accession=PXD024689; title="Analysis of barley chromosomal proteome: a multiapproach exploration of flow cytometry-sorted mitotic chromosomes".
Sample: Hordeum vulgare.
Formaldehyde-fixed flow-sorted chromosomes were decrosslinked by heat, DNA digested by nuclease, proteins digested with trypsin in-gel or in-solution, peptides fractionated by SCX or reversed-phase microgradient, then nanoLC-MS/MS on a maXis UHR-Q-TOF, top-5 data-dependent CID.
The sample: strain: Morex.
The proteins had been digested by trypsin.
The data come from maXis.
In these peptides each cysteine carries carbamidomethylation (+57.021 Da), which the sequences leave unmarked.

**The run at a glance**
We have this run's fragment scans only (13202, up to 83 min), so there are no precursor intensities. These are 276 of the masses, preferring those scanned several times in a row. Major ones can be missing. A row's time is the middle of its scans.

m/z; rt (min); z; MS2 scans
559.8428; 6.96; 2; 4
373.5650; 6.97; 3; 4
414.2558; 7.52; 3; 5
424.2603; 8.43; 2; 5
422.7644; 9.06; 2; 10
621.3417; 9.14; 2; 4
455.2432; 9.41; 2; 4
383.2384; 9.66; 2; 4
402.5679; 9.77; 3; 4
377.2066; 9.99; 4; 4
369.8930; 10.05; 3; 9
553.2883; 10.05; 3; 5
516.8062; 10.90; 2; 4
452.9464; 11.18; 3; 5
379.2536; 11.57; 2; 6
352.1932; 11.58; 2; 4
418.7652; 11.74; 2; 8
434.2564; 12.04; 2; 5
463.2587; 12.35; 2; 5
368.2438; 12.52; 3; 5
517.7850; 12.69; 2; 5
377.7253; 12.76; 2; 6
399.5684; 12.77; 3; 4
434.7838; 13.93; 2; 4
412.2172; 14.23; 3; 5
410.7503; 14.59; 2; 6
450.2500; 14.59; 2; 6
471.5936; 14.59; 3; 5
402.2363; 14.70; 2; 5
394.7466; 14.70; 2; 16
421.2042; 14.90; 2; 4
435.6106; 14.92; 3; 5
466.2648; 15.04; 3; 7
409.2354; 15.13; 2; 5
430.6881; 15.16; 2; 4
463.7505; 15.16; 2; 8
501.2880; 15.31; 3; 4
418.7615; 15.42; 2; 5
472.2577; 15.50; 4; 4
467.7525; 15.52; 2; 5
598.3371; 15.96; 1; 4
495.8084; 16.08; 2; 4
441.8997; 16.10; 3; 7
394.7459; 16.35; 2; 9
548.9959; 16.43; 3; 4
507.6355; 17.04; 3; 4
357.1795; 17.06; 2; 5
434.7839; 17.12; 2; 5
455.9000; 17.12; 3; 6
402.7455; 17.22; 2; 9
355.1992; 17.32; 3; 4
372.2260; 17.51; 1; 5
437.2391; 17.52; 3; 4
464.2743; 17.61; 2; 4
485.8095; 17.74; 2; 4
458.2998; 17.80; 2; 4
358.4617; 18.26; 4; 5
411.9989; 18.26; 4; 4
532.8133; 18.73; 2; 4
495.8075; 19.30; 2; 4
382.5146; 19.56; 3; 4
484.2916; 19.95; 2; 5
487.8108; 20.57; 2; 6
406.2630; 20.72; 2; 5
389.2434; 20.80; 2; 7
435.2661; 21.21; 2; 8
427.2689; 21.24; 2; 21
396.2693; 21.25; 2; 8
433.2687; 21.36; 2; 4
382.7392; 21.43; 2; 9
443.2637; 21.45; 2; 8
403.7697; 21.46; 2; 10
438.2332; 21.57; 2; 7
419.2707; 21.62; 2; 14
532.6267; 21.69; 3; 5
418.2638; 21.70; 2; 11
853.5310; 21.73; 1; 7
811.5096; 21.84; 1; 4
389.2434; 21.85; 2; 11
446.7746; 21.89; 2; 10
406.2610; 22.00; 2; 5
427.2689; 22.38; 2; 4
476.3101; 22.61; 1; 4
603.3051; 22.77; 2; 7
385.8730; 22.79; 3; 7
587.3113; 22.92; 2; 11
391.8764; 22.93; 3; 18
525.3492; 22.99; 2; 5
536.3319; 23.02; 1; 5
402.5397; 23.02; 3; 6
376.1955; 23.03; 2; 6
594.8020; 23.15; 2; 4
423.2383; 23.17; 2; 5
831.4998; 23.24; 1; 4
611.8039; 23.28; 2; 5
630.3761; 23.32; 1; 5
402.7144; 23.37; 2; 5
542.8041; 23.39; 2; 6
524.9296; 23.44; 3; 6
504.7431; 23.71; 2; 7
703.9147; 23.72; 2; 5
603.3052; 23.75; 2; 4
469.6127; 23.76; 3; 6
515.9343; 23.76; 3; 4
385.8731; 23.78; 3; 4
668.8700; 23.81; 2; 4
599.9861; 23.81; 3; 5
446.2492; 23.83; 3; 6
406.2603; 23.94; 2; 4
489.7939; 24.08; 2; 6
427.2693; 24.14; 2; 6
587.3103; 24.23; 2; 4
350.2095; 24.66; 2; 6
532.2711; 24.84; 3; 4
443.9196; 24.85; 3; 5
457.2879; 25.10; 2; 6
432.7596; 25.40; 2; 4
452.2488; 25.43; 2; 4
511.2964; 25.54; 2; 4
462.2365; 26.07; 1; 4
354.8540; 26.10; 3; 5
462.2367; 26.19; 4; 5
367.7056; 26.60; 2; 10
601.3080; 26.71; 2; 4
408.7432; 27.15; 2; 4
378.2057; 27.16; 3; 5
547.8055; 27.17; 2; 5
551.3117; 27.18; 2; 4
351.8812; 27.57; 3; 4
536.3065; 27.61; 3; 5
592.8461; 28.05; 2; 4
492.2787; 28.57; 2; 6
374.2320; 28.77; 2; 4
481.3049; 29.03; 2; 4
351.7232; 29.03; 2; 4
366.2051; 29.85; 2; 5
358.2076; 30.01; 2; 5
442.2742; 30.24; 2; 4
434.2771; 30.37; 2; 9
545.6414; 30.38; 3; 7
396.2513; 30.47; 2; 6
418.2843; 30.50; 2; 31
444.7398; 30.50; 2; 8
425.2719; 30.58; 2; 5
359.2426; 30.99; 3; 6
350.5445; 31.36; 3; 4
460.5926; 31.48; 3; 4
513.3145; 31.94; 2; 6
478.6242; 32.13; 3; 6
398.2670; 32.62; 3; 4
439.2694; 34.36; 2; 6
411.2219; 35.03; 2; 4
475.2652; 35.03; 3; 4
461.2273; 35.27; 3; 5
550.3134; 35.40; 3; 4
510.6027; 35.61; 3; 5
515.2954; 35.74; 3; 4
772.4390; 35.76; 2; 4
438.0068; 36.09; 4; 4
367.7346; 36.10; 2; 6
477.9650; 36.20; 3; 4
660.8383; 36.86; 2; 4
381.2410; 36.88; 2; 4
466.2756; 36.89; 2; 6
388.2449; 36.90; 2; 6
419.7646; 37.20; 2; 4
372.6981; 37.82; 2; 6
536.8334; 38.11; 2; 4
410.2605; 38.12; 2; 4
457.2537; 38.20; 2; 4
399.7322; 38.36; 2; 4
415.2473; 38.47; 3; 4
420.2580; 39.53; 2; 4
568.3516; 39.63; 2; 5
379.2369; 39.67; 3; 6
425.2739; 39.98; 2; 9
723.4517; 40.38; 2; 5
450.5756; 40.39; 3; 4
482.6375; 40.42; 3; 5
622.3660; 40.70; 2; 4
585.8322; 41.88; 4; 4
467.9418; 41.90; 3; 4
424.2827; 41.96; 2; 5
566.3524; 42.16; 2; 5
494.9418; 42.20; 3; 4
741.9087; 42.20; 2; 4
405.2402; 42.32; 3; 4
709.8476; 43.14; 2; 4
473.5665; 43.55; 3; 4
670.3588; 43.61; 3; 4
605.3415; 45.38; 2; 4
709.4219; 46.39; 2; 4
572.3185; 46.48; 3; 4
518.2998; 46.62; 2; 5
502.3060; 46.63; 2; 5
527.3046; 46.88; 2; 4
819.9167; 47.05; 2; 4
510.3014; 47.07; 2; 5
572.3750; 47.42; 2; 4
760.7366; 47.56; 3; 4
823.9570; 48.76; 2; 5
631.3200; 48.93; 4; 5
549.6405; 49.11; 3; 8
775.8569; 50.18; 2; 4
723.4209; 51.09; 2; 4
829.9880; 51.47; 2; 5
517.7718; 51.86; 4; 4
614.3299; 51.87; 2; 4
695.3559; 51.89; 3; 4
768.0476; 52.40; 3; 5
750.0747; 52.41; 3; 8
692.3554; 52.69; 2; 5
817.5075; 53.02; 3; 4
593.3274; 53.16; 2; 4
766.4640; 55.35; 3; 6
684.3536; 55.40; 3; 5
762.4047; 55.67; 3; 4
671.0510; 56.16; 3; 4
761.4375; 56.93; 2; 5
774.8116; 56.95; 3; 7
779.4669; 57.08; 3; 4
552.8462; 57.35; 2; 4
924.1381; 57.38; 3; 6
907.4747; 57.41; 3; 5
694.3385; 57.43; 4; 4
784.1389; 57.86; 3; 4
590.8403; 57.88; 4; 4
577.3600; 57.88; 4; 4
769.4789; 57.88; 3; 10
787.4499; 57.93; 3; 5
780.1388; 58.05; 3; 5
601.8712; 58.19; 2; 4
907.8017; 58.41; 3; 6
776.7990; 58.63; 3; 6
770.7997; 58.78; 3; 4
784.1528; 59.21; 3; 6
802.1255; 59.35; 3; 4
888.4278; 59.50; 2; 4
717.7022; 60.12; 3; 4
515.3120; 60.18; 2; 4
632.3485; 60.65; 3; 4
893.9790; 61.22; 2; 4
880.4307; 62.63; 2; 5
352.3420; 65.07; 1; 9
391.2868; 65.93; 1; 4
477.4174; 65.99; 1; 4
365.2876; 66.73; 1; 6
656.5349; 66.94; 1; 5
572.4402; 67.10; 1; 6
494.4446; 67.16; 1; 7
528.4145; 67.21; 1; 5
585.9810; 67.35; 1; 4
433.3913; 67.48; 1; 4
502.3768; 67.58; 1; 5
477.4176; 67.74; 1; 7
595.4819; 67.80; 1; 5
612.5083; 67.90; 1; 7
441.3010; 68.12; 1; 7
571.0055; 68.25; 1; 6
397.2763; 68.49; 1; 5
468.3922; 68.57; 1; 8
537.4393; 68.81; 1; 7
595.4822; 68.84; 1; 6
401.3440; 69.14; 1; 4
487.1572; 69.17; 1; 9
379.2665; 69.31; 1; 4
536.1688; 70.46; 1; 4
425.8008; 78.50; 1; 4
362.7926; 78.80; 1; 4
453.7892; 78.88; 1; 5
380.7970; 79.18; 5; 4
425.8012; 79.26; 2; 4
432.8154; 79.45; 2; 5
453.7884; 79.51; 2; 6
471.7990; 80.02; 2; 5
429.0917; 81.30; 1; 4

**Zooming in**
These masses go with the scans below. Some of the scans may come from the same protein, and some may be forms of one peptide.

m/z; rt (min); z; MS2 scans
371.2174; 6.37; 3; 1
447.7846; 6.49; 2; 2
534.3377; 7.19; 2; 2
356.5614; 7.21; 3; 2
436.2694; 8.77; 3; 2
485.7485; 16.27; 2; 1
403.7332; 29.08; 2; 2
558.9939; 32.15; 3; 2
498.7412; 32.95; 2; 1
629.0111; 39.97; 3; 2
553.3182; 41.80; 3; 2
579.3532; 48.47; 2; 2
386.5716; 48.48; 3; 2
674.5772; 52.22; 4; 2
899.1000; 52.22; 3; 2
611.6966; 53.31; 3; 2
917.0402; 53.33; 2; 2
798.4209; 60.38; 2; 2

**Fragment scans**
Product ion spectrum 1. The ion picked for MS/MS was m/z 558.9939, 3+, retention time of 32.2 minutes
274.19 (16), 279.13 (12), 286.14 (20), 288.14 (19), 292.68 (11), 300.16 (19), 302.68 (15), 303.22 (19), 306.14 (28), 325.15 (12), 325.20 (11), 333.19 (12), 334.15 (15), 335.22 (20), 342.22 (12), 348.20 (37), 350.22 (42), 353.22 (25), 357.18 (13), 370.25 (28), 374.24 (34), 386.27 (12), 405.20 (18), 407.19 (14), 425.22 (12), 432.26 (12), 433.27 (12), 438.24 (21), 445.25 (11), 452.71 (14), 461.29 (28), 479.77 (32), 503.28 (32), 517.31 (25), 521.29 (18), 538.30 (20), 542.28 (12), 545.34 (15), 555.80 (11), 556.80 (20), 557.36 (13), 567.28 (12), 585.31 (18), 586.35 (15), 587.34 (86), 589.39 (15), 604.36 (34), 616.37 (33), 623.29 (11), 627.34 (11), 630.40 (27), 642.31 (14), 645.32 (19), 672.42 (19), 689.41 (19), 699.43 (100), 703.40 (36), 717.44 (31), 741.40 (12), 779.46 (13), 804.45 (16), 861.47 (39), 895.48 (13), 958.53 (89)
Top hit: QKLPHLPGTSIEGVAK
Estimated probability: 99%
Could also be: none close
Identified fragments: 286.14 is internal EGV, 302.68 is b5 2+, 348.20 is internal LPH, 350.22 is b6-H2O 2+, 353.22 is b3-NH3, 357.18 is internal EGVA, 370.25 is b3, 374.24 is y4, 445.25 is internal PHLP, 461.29 is internal LPHL, 479.77 is y10 2+, 503.28 is y5, 586.35 is b5-H2O, 587.34 is b5-NH3, 604.36 is b5, 616.37 is y6, 699.43 is b6-H2O, 703.40 is y7, 717.44 is b6, 804.45 is y8, 861.47 is y9, 958.53 is y10

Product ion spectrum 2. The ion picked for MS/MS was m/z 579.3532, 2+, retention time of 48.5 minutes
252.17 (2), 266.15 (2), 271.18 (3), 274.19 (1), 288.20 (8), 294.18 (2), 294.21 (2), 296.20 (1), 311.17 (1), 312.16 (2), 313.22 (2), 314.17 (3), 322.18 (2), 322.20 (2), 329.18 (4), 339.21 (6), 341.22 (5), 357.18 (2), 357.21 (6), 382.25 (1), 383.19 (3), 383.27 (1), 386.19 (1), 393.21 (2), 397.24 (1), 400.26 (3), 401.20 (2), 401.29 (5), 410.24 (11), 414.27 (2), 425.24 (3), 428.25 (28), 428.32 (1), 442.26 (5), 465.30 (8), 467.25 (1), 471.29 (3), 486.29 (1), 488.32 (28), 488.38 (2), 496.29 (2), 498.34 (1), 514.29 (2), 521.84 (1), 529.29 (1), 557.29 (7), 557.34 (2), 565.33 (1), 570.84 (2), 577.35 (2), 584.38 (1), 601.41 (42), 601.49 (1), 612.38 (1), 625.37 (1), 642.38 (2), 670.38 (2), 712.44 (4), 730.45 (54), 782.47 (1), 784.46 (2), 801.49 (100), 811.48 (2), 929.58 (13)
Top hit: DLKAELSLLR
Estimated probability: 99%
Could also be: none close
Identified fragments: 271.18 is y2-NH3, 288.20 is y2, 311.17 is internal KAE-H2O, 314.17 is internal AEL, 329.18 is internal KAE, 339.21 is b3-H2O, 357.21 is b3, 400.26 is a4, 401.20 is internal AELS, 401.29 is y3, 410.24 is b4-H2O, 428.25 is b4, 465.30 is y8 2+, 471.29 is y4-NH3, 488.32 is y4, 521.84 is y9 2+, 557.29 is b5, 570.84 is p-NH3 2+, 584.38 is y5-NH3, 601.41 is y5, 642.38 is a6, 670.38 is b6, 712.44 is y6-H2O, 730.45 is y6, 784.46 is y7-NH3, 801.49 is y7, 929.58 is y8

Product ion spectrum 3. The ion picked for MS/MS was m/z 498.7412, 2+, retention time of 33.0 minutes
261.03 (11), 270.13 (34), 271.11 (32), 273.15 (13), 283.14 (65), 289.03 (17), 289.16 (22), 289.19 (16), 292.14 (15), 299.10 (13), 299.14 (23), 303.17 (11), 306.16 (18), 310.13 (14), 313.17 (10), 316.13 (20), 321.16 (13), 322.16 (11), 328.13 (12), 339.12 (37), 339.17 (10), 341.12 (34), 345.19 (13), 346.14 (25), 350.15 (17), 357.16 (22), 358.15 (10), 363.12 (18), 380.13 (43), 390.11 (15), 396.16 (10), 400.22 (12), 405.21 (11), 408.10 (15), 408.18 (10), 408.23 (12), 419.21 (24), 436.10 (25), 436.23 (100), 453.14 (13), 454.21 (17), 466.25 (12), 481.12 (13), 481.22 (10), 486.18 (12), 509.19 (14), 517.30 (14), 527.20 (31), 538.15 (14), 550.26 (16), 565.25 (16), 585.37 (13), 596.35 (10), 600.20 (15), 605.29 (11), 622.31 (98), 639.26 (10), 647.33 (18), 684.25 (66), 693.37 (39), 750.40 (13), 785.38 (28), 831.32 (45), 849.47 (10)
Top hit: NPYWFNR
Estimated probability: 75%
Could also be: none close
Identified fragments: 289.16 is y2, 357.16 is b3-H2O, 358.15 is b3-NH3, 419.21 is y3-NH3, 436.23 is y3, 605.29 is y4-NH3, 622.31 is y4, 785.38 is y5

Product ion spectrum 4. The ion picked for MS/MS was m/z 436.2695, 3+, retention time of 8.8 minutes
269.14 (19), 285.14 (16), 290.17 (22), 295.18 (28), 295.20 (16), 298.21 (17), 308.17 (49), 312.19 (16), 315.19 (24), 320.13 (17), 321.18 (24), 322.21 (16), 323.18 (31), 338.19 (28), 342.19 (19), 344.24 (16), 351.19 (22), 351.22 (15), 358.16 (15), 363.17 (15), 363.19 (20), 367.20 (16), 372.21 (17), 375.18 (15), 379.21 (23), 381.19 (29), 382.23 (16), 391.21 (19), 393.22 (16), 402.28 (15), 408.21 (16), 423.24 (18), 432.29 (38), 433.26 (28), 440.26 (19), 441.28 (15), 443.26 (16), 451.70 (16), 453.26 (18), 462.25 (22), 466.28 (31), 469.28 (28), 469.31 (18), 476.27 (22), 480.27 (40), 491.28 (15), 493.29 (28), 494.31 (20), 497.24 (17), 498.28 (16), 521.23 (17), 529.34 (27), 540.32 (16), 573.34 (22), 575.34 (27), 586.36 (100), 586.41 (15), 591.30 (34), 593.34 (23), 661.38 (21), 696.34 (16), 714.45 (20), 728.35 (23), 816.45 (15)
Top hit: VAHATLKGPSVVK
Estimated probability: 99%
Could also be: none close
Identified fragments: 290.17 is b3-H2O, 308.17 is b3, 379.21 is b4, 381.19 is internal AHAT, 423.24 is internal HATL, 432.29 is y4, 462.25 is b5-H2O, 480.27 is b5, 529.34 is y5, 575.34 is b6-H2O, 586.36 is y6, 593.34 is b6, 714.45 is y7

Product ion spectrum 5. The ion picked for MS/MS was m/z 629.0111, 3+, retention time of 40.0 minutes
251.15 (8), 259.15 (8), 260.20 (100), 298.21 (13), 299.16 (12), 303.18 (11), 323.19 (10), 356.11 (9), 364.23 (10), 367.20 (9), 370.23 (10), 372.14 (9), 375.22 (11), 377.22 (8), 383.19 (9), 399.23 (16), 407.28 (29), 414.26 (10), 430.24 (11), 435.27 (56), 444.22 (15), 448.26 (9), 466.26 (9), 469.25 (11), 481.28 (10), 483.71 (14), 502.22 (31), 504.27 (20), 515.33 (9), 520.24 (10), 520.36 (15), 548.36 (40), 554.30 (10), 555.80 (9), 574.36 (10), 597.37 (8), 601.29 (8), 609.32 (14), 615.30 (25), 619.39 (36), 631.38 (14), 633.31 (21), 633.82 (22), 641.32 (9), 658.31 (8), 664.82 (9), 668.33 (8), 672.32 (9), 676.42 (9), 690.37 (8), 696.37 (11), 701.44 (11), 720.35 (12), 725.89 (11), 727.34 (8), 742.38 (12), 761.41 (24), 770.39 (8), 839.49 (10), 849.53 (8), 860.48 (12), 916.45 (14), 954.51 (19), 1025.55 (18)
Top hit: ALLHLAGYDAVKEEDLK
Estimated probability: 99%
Could also be: none close
Identified fragments: 251.15 is internal LH, 260.20 is y2, 298.21 is b3, 375.22 is y3, 407.28 is a4, 435.27 is b4, 466.26 is y8 2+, 502.22 is internal KEED, 504.27 is y4, 520.36 is a5, 548.36 is b5, 615.30 is y5-H2O, 619.39 is b6, 633.31 is y5, 633.82 is y11 2+, 676.42 is b7, 725.89 is y13 2+, 761.41 is y6, 839.49 is b8, 860.48 is y7, 954.51 is b9, 1025.55 is b10

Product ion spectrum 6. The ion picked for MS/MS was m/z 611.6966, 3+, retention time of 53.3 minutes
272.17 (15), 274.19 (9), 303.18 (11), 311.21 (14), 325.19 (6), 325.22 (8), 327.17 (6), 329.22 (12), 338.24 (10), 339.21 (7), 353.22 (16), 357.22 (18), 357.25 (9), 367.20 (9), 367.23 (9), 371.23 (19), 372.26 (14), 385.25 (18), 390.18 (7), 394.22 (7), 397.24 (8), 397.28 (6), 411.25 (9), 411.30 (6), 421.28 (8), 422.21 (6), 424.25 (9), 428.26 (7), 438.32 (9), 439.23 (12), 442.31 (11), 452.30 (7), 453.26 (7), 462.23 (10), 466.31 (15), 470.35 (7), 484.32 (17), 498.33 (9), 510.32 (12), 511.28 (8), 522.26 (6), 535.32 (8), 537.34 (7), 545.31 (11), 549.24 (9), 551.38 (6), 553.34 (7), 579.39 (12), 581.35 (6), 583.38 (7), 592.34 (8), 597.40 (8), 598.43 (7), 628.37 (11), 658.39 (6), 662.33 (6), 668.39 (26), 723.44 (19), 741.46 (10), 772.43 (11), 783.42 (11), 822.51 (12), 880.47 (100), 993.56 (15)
Top hit: VIGTLLGSVLPDGTVHVR
Estimated probability: 99%
Could also be: none close
Identified fragments: 274.19 is y2, 353.22 is b4-H2O, 371.23 is b4, 385.25 is internal IGTL, 394.22 is y3-NH3, 411.25 is y3, 466.31 is b5-H2O, 484.32 is b5, 510.32 is y4, 579.39 is b6-H2O, 597.40 is b6, 668.39 is y6, 723.44 is b8-H2O, 741.46 is b8, 783.42 is y7, 822.51 is b9-H2O, 880.47 is y8, 993.56 is y9

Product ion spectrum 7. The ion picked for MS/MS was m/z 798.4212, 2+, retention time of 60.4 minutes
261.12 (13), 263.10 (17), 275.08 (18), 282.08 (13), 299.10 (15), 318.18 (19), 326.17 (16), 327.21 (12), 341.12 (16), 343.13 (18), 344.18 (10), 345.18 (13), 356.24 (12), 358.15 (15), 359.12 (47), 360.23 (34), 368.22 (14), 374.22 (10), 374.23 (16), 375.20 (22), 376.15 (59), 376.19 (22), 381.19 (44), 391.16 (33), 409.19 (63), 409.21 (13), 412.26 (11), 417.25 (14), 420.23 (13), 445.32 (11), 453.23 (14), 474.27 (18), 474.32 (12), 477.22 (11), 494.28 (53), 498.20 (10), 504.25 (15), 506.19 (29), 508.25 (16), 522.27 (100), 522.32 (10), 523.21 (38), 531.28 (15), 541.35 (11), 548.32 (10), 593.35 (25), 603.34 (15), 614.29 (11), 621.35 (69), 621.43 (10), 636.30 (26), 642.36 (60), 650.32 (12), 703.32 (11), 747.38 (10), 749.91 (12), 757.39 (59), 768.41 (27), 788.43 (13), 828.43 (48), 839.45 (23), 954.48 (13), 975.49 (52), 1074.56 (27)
Top hit: GFGFIVFADPAVAER
Estimated probability: 99%
Could also be: none close
Identified fragments: 318.18 is internal GFI, 360.23 is internal FIV, 375.20 is y3, 381.19 is a4, 409.19 is b4, 417.25 is internal GFIV, 474.27 is y4, 494.28 is a5, 522.27 is b5, 593.35 is a6, 603.34 is b6-H2O, 621.35 is b6, 642.36 is y6, 757.39 is y7, 768.41 is b7, 828.43 is y8, 839.45 is b8, 954.48 is b9, 975.49 is y9, 1074.56 is y10

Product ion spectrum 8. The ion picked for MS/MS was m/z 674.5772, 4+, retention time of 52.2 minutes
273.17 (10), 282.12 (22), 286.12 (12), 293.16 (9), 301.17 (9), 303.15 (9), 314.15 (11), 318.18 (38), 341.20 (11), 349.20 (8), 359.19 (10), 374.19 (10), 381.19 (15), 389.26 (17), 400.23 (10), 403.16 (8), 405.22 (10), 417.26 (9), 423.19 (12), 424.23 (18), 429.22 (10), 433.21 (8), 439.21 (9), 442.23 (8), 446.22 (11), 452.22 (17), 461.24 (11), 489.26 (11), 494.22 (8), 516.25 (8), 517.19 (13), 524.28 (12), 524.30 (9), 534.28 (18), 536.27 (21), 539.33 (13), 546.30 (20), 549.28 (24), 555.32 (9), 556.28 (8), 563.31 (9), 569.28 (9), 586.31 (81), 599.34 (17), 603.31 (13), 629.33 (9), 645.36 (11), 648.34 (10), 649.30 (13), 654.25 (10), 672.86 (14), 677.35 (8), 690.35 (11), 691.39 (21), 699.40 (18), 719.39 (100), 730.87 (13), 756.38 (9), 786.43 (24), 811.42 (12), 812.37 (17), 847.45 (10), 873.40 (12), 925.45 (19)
Top hit: AVSGHPGLPMGCAPMGHILYDEVMR
Estimated probability: 90%
Could also be: none close
Identified fragments: 282.12 is internal SGH, 286.12 is internal PMG, 381.19 is internal VSGH, 405.22 is y3, 424.23 is a5, 439.21 is internal MGHI, 452.22 is b5, 516.25 is y4-H2O, 517.19 is internal PMGCA, 534.28 is y4, 536.27 is internal PMGHI, 549.28 is b6, 649.30 is y5, 691.39 is a8, 719.39 is b8, 730.87 is y12 2+, 812.37 is y6, 925.45 is y7

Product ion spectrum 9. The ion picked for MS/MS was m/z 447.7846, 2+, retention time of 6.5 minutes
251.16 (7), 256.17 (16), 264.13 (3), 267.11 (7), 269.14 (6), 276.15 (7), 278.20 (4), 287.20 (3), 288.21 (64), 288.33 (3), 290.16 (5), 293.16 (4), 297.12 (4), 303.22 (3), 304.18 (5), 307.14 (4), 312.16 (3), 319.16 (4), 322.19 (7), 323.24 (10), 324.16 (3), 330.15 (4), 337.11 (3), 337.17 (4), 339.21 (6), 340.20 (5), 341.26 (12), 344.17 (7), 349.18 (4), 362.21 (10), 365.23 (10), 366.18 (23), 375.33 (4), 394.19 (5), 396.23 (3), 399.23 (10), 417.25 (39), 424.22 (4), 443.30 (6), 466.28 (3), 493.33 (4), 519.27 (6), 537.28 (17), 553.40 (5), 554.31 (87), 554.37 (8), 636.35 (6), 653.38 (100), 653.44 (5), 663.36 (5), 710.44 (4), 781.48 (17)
Top hit: IKVHELR
Estimated probability: 99%
Could also be: none close
Identified fragments: 269.14 is y4-NH3 2+, 288.21 is y2, 304.18 is b5 2+, 341.26 is b3, 365.23 is internal KVH, 366.18 is internal VHE, 399.23 is y3-H2O, 417.25 is y3, 537.28 is y4-NH3, 554.31 is y4, 636.35 is y5-NH3, 653.38 is y5, 781.48 is y6

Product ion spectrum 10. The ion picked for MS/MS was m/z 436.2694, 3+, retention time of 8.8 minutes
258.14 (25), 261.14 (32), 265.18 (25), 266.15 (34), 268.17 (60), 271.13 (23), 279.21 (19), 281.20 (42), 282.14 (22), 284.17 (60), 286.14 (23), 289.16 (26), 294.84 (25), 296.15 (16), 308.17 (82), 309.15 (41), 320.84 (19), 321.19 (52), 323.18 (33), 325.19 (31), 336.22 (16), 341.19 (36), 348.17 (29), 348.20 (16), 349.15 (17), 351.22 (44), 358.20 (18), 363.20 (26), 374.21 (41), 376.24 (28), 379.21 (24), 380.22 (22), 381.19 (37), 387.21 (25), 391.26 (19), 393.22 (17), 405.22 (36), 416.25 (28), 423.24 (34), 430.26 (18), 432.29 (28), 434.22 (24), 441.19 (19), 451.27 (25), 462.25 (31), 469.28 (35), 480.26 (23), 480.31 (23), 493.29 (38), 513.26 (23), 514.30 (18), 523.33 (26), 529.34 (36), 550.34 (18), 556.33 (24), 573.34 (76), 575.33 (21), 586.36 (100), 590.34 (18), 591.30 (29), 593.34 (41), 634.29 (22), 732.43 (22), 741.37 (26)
Same precursor as scan 4 and at about the same time. Recurring here: that scan's b3, b4, b5, b6, y5 and y6.
Top hit: VAHATLKGPSVVK
Estimated probability: 99%
Could also be: none close
Identified fragments: 308.17 is b3, 379.21 is b4, 462.25 is b5-H2O, 480.26 is b5, 529.34 is y5, 575.33 is b6-H2O, 586.36 is y6, 593.34 is b6

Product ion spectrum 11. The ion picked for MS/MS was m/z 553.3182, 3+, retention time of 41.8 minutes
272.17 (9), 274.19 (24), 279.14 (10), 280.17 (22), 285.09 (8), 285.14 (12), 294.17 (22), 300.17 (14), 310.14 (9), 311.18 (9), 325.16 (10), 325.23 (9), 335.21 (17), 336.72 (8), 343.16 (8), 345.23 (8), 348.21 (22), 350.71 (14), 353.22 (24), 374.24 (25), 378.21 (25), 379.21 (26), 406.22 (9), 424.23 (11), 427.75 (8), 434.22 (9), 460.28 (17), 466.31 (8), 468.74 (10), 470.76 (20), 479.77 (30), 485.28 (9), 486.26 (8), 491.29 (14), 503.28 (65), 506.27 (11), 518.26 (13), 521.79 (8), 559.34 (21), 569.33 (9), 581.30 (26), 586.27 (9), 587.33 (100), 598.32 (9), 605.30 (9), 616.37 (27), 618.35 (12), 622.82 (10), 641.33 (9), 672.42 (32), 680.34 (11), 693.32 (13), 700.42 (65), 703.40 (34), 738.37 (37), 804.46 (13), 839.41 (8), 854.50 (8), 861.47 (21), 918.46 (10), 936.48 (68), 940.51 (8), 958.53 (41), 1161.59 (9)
Compared with scan 1, the neutral mass is about 17.03 Da lighter. Recurring here: scan 1's y4, y5, y6, y7, y8, y9, y10 and y10 2+. Shifted by that mass, divided by the ion's charge: scan 1's b3 to 353.22, b5 to 587.33, b5 2+ to 294.17, b6 to 700.42.
Top hit: (-17.03)-QKLPHLPGTSIEGVAK
Estimated probability: 99%
Could also be: none close
Identified fragments: 294.17 is b5 2+, 325.23 is a3, 335.21 is b3-H2O, 348.21 is internal LPH, 350.71 is b6 2+, 353.22 is b3, 374.24 is y4, 427.75 is b8 2+, 470.76 is y10-H2O 2+, 479.77 is y10 2+, 485.28 is y5-H2O, 486.26 is y5-NH3, 503.28 is y5, 521.79 is b10 2+, 559.34 is a5, 569.33 is b5-H2O, 587.33 is b5, 616.37 is y6, 672.42 is a6, 700.42 is b6, 703.40 is y7, 804.46 is y8, 854.50 is b8, 861.47 is y9, 940.51 is y10-H2O, 958.53 is y10

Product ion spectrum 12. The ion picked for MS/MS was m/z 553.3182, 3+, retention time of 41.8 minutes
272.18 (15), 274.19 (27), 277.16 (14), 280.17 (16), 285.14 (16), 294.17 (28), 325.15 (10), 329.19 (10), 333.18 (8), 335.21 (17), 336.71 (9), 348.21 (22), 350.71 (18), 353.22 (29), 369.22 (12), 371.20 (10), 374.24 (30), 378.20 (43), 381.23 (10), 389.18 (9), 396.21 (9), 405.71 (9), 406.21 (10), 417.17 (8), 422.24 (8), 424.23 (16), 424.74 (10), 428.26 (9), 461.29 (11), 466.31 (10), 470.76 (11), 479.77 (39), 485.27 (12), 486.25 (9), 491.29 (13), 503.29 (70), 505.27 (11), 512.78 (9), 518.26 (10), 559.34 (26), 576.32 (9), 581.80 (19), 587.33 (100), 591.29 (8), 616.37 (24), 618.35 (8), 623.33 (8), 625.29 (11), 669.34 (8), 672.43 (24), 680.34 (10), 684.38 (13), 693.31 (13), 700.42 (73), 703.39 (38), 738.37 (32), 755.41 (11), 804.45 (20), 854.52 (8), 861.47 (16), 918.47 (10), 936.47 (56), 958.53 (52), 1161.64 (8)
The same precursor as scan 11 and at about the same time. Recurring here: that scan's y4, y5, y6, y7, y8, y9, y10 and y10 2+.
Top hit: (-17.03)-QKLPHLPGTSIEGVAK
Estimated probability: 99%
Could also be: none close
Identified fragments: 294.17 is b5 2+, 335.21 is b3-H2O, 348.21 is internal LPH, 350.71 is b6 2+, 353.22 is b3, 374.24 is y4, 422.24 is y9-H2O 2+, 461.29 is internal LPHL, 470.76 is y10-H2O 2+, 479.77 is y10 2+, 485.27 is y5-H2O, 486.25 is y5-NH3, 503.29 is y5, 512.78 is b10-H2O 2+, 559.34 is a5, 587.33 is b5, 616.37 is y6, 672.43 is a6, 700.42 is b6, 703.39 is y7, 804.45 is y8, 861.47 is y9, 958.53 is y10

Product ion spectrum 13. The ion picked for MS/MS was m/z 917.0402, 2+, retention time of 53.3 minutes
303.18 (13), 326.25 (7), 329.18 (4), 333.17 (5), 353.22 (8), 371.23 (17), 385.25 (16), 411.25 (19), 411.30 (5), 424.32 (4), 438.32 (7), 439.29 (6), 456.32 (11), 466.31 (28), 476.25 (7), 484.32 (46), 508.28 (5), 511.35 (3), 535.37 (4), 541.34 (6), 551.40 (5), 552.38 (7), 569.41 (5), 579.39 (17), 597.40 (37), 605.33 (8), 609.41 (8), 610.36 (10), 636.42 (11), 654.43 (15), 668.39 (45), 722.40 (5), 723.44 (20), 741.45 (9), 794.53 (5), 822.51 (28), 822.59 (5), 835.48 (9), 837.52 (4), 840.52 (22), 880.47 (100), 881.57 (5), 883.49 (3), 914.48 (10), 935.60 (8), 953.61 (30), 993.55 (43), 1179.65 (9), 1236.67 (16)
Same neutral mass as scan 6, at another charge and at about the same time. Shared peaks include scan 6's b4, b5, b6, b8, y3, y6, y8 and y9.
Top hit: VIGTLLGSVLPDGTVHVR
Estimated probability: 99%
Could also be: none close
Identified fragments: 353.22 is b4-H2O, 371.23 is b4, 385.25 is internal IGTL, 411.25 is y3, 456.32 is a5, 466.31 is b5-H2O, 484.32 is b5, 569.41 is a6, 579.39 is b6-H2O, 597.40 is b6, 636.42 is b7-H2O, 654.43 is b7, 668.39 is y6, 723.44 is b8-H2O, 741.45 is b8, 822.51 is b9-H2O, 840.52 is b9, 880.47 is y8, 935.60 is b10-H2O, 953.61 is b10, 993.55 is y9, 1179.65 is y11, 1236.67 is y12

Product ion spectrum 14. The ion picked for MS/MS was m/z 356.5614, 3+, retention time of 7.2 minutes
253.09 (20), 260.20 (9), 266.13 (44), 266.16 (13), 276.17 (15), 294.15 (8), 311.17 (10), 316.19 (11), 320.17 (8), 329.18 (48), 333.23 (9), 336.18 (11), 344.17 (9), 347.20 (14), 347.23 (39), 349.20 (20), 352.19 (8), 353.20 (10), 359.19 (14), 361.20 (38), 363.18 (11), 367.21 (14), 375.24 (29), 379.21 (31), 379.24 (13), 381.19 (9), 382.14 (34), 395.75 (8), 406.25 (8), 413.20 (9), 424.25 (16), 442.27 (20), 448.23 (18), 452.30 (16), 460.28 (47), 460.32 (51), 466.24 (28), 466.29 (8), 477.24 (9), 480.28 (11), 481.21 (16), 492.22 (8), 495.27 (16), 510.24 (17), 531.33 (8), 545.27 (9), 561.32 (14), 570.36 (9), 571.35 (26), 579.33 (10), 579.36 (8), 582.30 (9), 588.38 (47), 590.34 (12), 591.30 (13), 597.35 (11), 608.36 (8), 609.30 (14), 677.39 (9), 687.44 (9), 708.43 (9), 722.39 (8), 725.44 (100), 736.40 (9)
Top hit: LTKHQLSLK
Estimated probability: 99%
Could also be: none close
Identified fragments: 260.20 is y2, 329.18 is internal QLS, 347.23 is y3, 349.20 is internal TKH-H2O, 367.21 is internal TKH, 379.21 is internal HQL, 442.27 is internal QLSL, 460.32 is y4, 466.24 is internal HQLS, 495.27 is internal TKHQ, 570.36 is y5-H2O, 571.35 is y5-NH3, 588.38 is y5, 590.34 is b5-H2O, 608.36 is b5, 725.44 is y6

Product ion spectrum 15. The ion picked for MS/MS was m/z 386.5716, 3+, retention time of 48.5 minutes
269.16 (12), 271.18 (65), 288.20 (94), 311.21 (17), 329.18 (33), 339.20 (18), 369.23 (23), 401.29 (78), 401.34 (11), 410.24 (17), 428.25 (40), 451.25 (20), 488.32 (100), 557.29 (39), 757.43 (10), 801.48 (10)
Same neutral mass as scan 2, in a different charge state and at about the same time. The peaks in common include that scan's b4, b5, y2, y3, y4 and y7.
Top hit: DLKAELSLLR
Estimated probability: 99%
Could also be: none close
Identified fragments: 271.18 is y2-NH3, 288.20 is y2, 329.18 is internal KAE, 339.20 is b3-H2O, 401.29 is y3, 410.24 is b4-H2O, 428.25 is b4, 488.32 is y4, 557.29 is b5, 801.48 is y7

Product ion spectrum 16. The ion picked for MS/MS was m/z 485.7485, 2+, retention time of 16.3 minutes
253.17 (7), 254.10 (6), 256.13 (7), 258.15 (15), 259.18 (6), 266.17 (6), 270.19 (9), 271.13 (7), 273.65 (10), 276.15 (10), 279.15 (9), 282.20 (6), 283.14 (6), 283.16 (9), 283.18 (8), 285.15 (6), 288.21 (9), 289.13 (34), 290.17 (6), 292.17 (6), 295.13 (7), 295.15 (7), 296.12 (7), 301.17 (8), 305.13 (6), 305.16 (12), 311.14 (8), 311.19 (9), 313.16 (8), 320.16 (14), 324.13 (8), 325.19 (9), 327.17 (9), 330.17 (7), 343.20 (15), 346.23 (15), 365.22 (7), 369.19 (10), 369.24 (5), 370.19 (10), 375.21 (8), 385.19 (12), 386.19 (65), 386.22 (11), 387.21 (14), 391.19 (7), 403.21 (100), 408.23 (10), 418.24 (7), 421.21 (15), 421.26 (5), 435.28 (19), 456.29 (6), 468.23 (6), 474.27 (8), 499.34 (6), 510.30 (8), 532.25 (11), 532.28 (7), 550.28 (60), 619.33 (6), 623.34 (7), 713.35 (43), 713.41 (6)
Top hit: EKYFPMR
Estimated probability: 80%
Could also be: none close
Identified fragments: 258.15 is b2, 289.13 is y2-NH3, 292.17 is internal KY, 311.14 is internal YF, 386.19 is y3-NH3, 403.21 is y3, 421.21 is b3, 550.28 is y4, 713.35 is y5

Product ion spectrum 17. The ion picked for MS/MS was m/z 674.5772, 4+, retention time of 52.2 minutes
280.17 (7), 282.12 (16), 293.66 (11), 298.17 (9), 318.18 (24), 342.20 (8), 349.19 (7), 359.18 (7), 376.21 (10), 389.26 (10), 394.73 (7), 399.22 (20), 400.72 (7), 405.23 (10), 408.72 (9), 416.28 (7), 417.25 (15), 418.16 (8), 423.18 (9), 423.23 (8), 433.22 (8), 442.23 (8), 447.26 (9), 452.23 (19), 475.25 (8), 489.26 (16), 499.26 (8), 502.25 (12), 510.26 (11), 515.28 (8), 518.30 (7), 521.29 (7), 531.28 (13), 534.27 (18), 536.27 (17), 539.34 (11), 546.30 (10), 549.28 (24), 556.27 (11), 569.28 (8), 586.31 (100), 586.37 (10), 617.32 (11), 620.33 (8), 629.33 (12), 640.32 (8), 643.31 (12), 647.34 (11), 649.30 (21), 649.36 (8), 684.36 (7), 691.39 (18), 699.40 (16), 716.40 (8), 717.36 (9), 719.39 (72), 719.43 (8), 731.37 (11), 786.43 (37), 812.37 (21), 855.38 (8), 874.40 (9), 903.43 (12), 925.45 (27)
Same precursor as scan 8 and at about the same time. Recurring here: scan 8's b5, b6, b8, y3, y4, y5, y6 and y7.
Top hit: AVSGHPGLPMGCAPMGHILYDEVMR
Estimated probability: 90%
Could also be: none close
Identified fragments: 282.12 is internal SGH, 405.23 is y3, 408.72 is b9 2+, 423.18 is internal PMGH, 452.23 is b5, 521.29 is a6, 534.27 is y4, 536.27 is internal PMGHI, 549.28 is b6, 649.30 is y5, 691.39 is a8, 719.39 is b8, 812.37 is y6, 925.45 is y7

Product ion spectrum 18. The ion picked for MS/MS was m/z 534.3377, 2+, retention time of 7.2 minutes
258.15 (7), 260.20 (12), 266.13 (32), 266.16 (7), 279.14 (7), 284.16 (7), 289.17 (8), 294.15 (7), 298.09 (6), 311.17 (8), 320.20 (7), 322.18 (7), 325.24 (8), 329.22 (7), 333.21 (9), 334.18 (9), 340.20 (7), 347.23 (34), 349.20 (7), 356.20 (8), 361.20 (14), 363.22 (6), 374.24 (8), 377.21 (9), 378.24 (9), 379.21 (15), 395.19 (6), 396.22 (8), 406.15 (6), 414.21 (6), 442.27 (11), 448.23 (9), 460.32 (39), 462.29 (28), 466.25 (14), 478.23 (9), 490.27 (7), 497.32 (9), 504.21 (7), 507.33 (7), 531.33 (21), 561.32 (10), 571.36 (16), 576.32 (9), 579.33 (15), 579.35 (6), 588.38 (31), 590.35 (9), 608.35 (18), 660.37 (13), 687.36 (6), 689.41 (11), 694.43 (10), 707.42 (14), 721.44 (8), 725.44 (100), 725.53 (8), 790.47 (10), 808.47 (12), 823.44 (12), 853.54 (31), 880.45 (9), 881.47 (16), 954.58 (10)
The same neutral mass as scan 14, in a different charge state and at about the same time. Shared peaks include scan 14's b5, y2, y3, y4, y5 and y6.
Top hit: LTKHQLSLK
Estimated probability: 99%
Could also be: none close
Identified fragments: 260.20 is y2, 266.13 is internal HQ, 329.22 is y3-H2O, 347.23 is y3, 363.22 is y6 2+, 379.21 is internal HQL, 396.22 is b7-NH3 2+, 442.27 is internal QLSL, 460.32 is y4, 462.29 is b4-H2O, 571.36 is y5-NH3, 588.38 is y5, 590.35 is b5-H2O, 608.35 is b5, 707.42 is y6-H2O, 721.44 is b6, 725.44 is y6, 790.47 is b7-H2O, 808.47 is b7, 853.54 is y7, 954.58 is y8

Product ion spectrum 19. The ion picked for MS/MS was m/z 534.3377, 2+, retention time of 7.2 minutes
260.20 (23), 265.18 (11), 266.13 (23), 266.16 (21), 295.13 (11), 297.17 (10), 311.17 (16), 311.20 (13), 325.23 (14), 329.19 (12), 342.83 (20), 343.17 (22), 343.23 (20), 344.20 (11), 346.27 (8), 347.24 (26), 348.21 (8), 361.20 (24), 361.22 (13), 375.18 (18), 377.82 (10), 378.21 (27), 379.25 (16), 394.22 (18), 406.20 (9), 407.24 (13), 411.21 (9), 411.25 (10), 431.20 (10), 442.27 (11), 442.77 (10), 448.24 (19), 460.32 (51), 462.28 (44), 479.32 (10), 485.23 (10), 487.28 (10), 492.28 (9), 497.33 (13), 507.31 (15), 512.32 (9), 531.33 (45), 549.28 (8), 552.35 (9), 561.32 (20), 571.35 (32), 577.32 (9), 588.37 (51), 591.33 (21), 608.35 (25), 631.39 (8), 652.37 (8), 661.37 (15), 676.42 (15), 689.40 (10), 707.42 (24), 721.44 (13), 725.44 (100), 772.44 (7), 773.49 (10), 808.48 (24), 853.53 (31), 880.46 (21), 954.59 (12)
Same precursor as scan 18 and at about the same time. Recurring here: scan 18's b7, y2, y3, y4, y5, y6, y7 and y8.
Top hit: LTKHQLSLK
Estimated probability: 99%
Could also be: none close
Identified fragments: 260.20 is y2, 266.16 is internal KH, 325.23 is b3-H2O, 343.23 is b3, 347.24 is y3, 361.22 is b6 2+, 394.22 is internal KHQ, 442.27 is internal QLSL, 460.32 is y4, 462.28 is b4-H2O, 571.35 is y5-NH3, 588.37 is y5, 591.33 is b5-NH3, 608.35 is b5, 707.42 is y6-H2O, 721.44 is b6, 725.44 is y6, 808.48 is b7, 853.53 is y7, 954.59 is y8

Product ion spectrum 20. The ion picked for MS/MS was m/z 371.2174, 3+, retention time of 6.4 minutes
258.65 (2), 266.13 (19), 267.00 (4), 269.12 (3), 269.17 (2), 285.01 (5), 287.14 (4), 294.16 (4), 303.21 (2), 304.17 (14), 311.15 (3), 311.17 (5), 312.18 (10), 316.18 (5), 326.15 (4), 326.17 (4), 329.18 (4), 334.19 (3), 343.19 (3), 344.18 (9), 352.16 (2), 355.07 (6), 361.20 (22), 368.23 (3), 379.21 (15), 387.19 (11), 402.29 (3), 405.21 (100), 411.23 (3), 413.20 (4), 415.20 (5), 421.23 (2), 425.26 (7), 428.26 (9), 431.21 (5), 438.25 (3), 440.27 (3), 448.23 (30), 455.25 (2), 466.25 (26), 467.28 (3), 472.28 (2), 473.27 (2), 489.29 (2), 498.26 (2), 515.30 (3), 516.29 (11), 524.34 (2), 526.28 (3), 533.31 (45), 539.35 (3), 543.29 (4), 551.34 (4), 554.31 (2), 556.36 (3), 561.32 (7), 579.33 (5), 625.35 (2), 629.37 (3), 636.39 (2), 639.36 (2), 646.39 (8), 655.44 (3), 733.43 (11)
Top hit: HQLSLKTER
Estimated probability: 90%
Could also be: none close
Identified fragments: 258.65 is y4-NH3 2+, 266.13 is b2, 287.14 is y2-NH3, 304.17 is y2, 311.17 is internal QLS-H2O, 329.18 is internal QLS, 361.20 is b3-H2O, 379.21 is b3, 405.21 is y3, 438.25 is a4, 448.23 is b4-H2O, 466.25 is b4, 472.28 is internal LKTE, 515.30 is y4-H2O, 516.29 is y4-NH3, 533.31 is y4, 551.34 is a5, 561.32 is b5-H2O, 579.33 is b5, 629.37 is y5-NH3, 646.39 is y5, 733.43 is y6

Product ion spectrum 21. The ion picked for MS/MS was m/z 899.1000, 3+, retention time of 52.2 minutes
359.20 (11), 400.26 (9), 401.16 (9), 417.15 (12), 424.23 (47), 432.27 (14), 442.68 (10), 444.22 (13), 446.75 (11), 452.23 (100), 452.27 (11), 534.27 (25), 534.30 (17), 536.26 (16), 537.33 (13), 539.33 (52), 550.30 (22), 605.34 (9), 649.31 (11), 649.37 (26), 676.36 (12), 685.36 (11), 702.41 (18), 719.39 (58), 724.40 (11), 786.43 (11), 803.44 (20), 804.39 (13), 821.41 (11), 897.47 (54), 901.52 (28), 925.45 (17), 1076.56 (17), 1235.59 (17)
The same neutral mass as scan 8, at another charge and at about the same time. Recurring here: that scan's b5, b8, y4, y5 and y7.
Top hit: AVSGHPGLPMGCAPMGHILYDEVMR
Estimated probability: 60%
Could also be: none close
Identified fragments: 424.23 is a5, 452.23 is b5, 534.27 is y4, 536.26 is internal PMGHI, 649.31 is y5, 719.39 is b8, 925.45 is y7, 1235.59 is b13

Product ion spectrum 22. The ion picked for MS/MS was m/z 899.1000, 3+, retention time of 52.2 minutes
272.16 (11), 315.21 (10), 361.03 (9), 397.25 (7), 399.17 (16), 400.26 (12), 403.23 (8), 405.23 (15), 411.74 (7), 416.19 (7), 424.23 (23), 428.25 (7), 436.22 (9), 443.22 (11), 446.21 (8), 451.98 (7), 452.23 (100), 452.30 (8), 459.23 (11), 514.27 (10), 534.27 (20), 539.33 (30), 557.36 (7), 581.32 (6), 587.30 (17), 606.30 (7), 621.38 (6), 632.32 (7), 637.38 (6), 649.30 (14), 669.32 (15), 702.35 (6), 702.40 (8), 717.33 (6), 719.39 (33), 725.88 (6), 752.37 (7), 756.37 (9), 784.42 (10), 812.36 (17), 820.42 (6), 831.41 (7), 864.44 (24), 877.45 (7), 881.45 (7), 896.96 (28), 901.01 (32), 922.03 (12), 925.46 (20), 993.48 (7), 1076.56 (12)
The same neutral mass as scan 8, in a different charge state and at about the same time. Recurring here: scan 8's b5, b8, y3, y4, y5, y6 and y7.
Top hit: AVSGHPGLPMGCAPMGHILYDEVMR
Estimated probability: 90%
Could also be: none close
Identified fragments: 405.23 is y3, 424.23 is a5, 452.23 is b5, 534.27 is y4, 606.30 is b7, 649.30 is y5, 719.39 is b8, 812.36 is y6, 925.46 is y7

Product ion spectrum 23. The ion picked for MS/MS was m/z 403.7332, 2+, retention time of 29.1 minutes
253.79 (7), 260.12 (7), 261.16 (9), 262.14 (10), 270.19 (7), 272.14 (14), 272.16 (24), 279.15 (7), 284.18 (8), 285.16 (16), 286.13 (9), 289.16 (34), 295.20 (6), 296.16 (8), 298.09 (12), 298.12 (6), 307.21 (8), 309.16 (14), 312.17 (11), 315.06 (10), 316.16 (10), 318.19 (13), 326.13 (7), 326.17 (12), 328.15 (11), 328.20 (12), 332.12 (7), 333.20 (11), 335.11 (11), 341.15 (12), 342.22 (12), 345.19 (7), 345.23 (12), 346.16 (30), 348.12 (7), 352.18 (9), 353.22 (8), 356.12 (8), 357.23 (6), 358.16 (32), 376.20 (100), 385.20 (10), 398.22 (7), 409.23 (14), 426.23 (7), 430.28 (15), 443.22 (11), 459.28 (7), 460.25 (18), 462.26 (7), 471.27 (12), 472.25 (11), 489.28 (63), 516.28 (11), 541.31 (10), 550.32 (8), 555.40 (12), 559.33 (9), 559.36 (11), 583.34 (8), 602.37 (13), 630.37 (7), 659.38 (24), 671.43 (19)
Top hit: FGLLSGGR
Estimated probability: 99%
Could also be: none close
Identified fragments: 272.14 is y3-NH3, 289.16 is y3, 376.20 is y4, 471.27 is y5-H2O, 472.25 is y5-NH3, 489.28 is y5, 602.37 is y6

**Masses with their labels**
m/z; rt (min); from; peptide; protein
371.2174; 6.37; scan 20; HQLSLKTER; Predicted protein (F2E6K2)
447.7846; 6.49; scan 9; IKVHELR; Predicted protein (F2E6K2)
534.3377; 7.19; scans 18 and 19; LTKHQLSLK; Predicted protein (F2E6K2)
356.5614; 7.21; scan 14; LTKHQLSLK; Predicted protein (F2E6K2)
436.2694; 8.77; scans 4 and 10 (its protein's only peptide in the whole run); VAHATLKGPSVVK; COX5C (rests on one peptide)
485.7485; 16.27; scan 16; EKYFPMR (uncertain); Predicted protein (F2E6K2), if the peptide is right
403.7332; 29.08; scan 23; FGLLSGGR; Predicted protein (F2E3F5)
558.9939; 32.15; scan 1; QKLPHLPGTSIEGVAK; transketolase (A0A8I6Y879)
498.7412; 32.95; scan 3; NPYWFNR (uncertain); transketolase (A0A8I6Y879), if the peptide is right
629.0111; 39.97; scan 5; ALLHLAGYDAVKEEDLK; transketolase (A0A8I6Y879)
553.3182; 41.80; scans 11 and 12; (-17.03)-QKLPHLPGTSIEGVAK; transketolase (A0A8I6Y879)
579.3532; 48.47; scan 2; DLKAELSLLR; Predicted protein (F2E6K2)
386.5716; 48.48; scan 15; DLKAELSLLR; Predicted protein (F2E6K2)
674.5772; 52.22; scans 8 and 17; AVSGHPGLPMGCAPMGHILYDEVMR; transketolase (A0A8I6Y879)
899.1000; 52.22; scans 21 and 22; AVSGHPGLPMGCAPMGHILYDEVMR; transketolase (A0A8I6Y879)
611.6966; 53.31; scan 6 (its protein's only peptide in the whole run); VIGTLLGSVLPDGTVHVR; Eukaryotic translation initiation factor 3 subunit F (F2D4I8) (rests on one peptide)
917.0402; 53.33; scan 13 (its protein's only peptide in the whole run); VIGTLLGSVLPDGTVHVR; Eukaryotic translation initiation factor 3 subunit F (F2D4I8) (rests on one peptide)
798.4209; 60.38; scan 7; GFGFIVFADPAVAER; Predicted protein (F2E3F5)

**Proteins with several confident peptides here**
- Scans 1, 5, 8, 11, 12, 17 and 22: 3 peptides of transketolase (LOC123411953, A0A8I6Y879). These scans cover residues 106-130, 157-173 and 606-621 of its 747 residues. Scans 3 and 21 may belong here too.
- Scans 2, 9, 14, 15, 18, 19 and 20: 4 peptides of Predicted protein (F2E6K2). These scans cover residues 4-10, 23-32 and 95-106 of its 123 residues. Scan 16 may belong here too.
- Scans 7 and 23: 2 peptides of Predicted protein (LOC123448455, F2E3F5). These scans cover residues 48-62 and 233-240 of its 463 residues.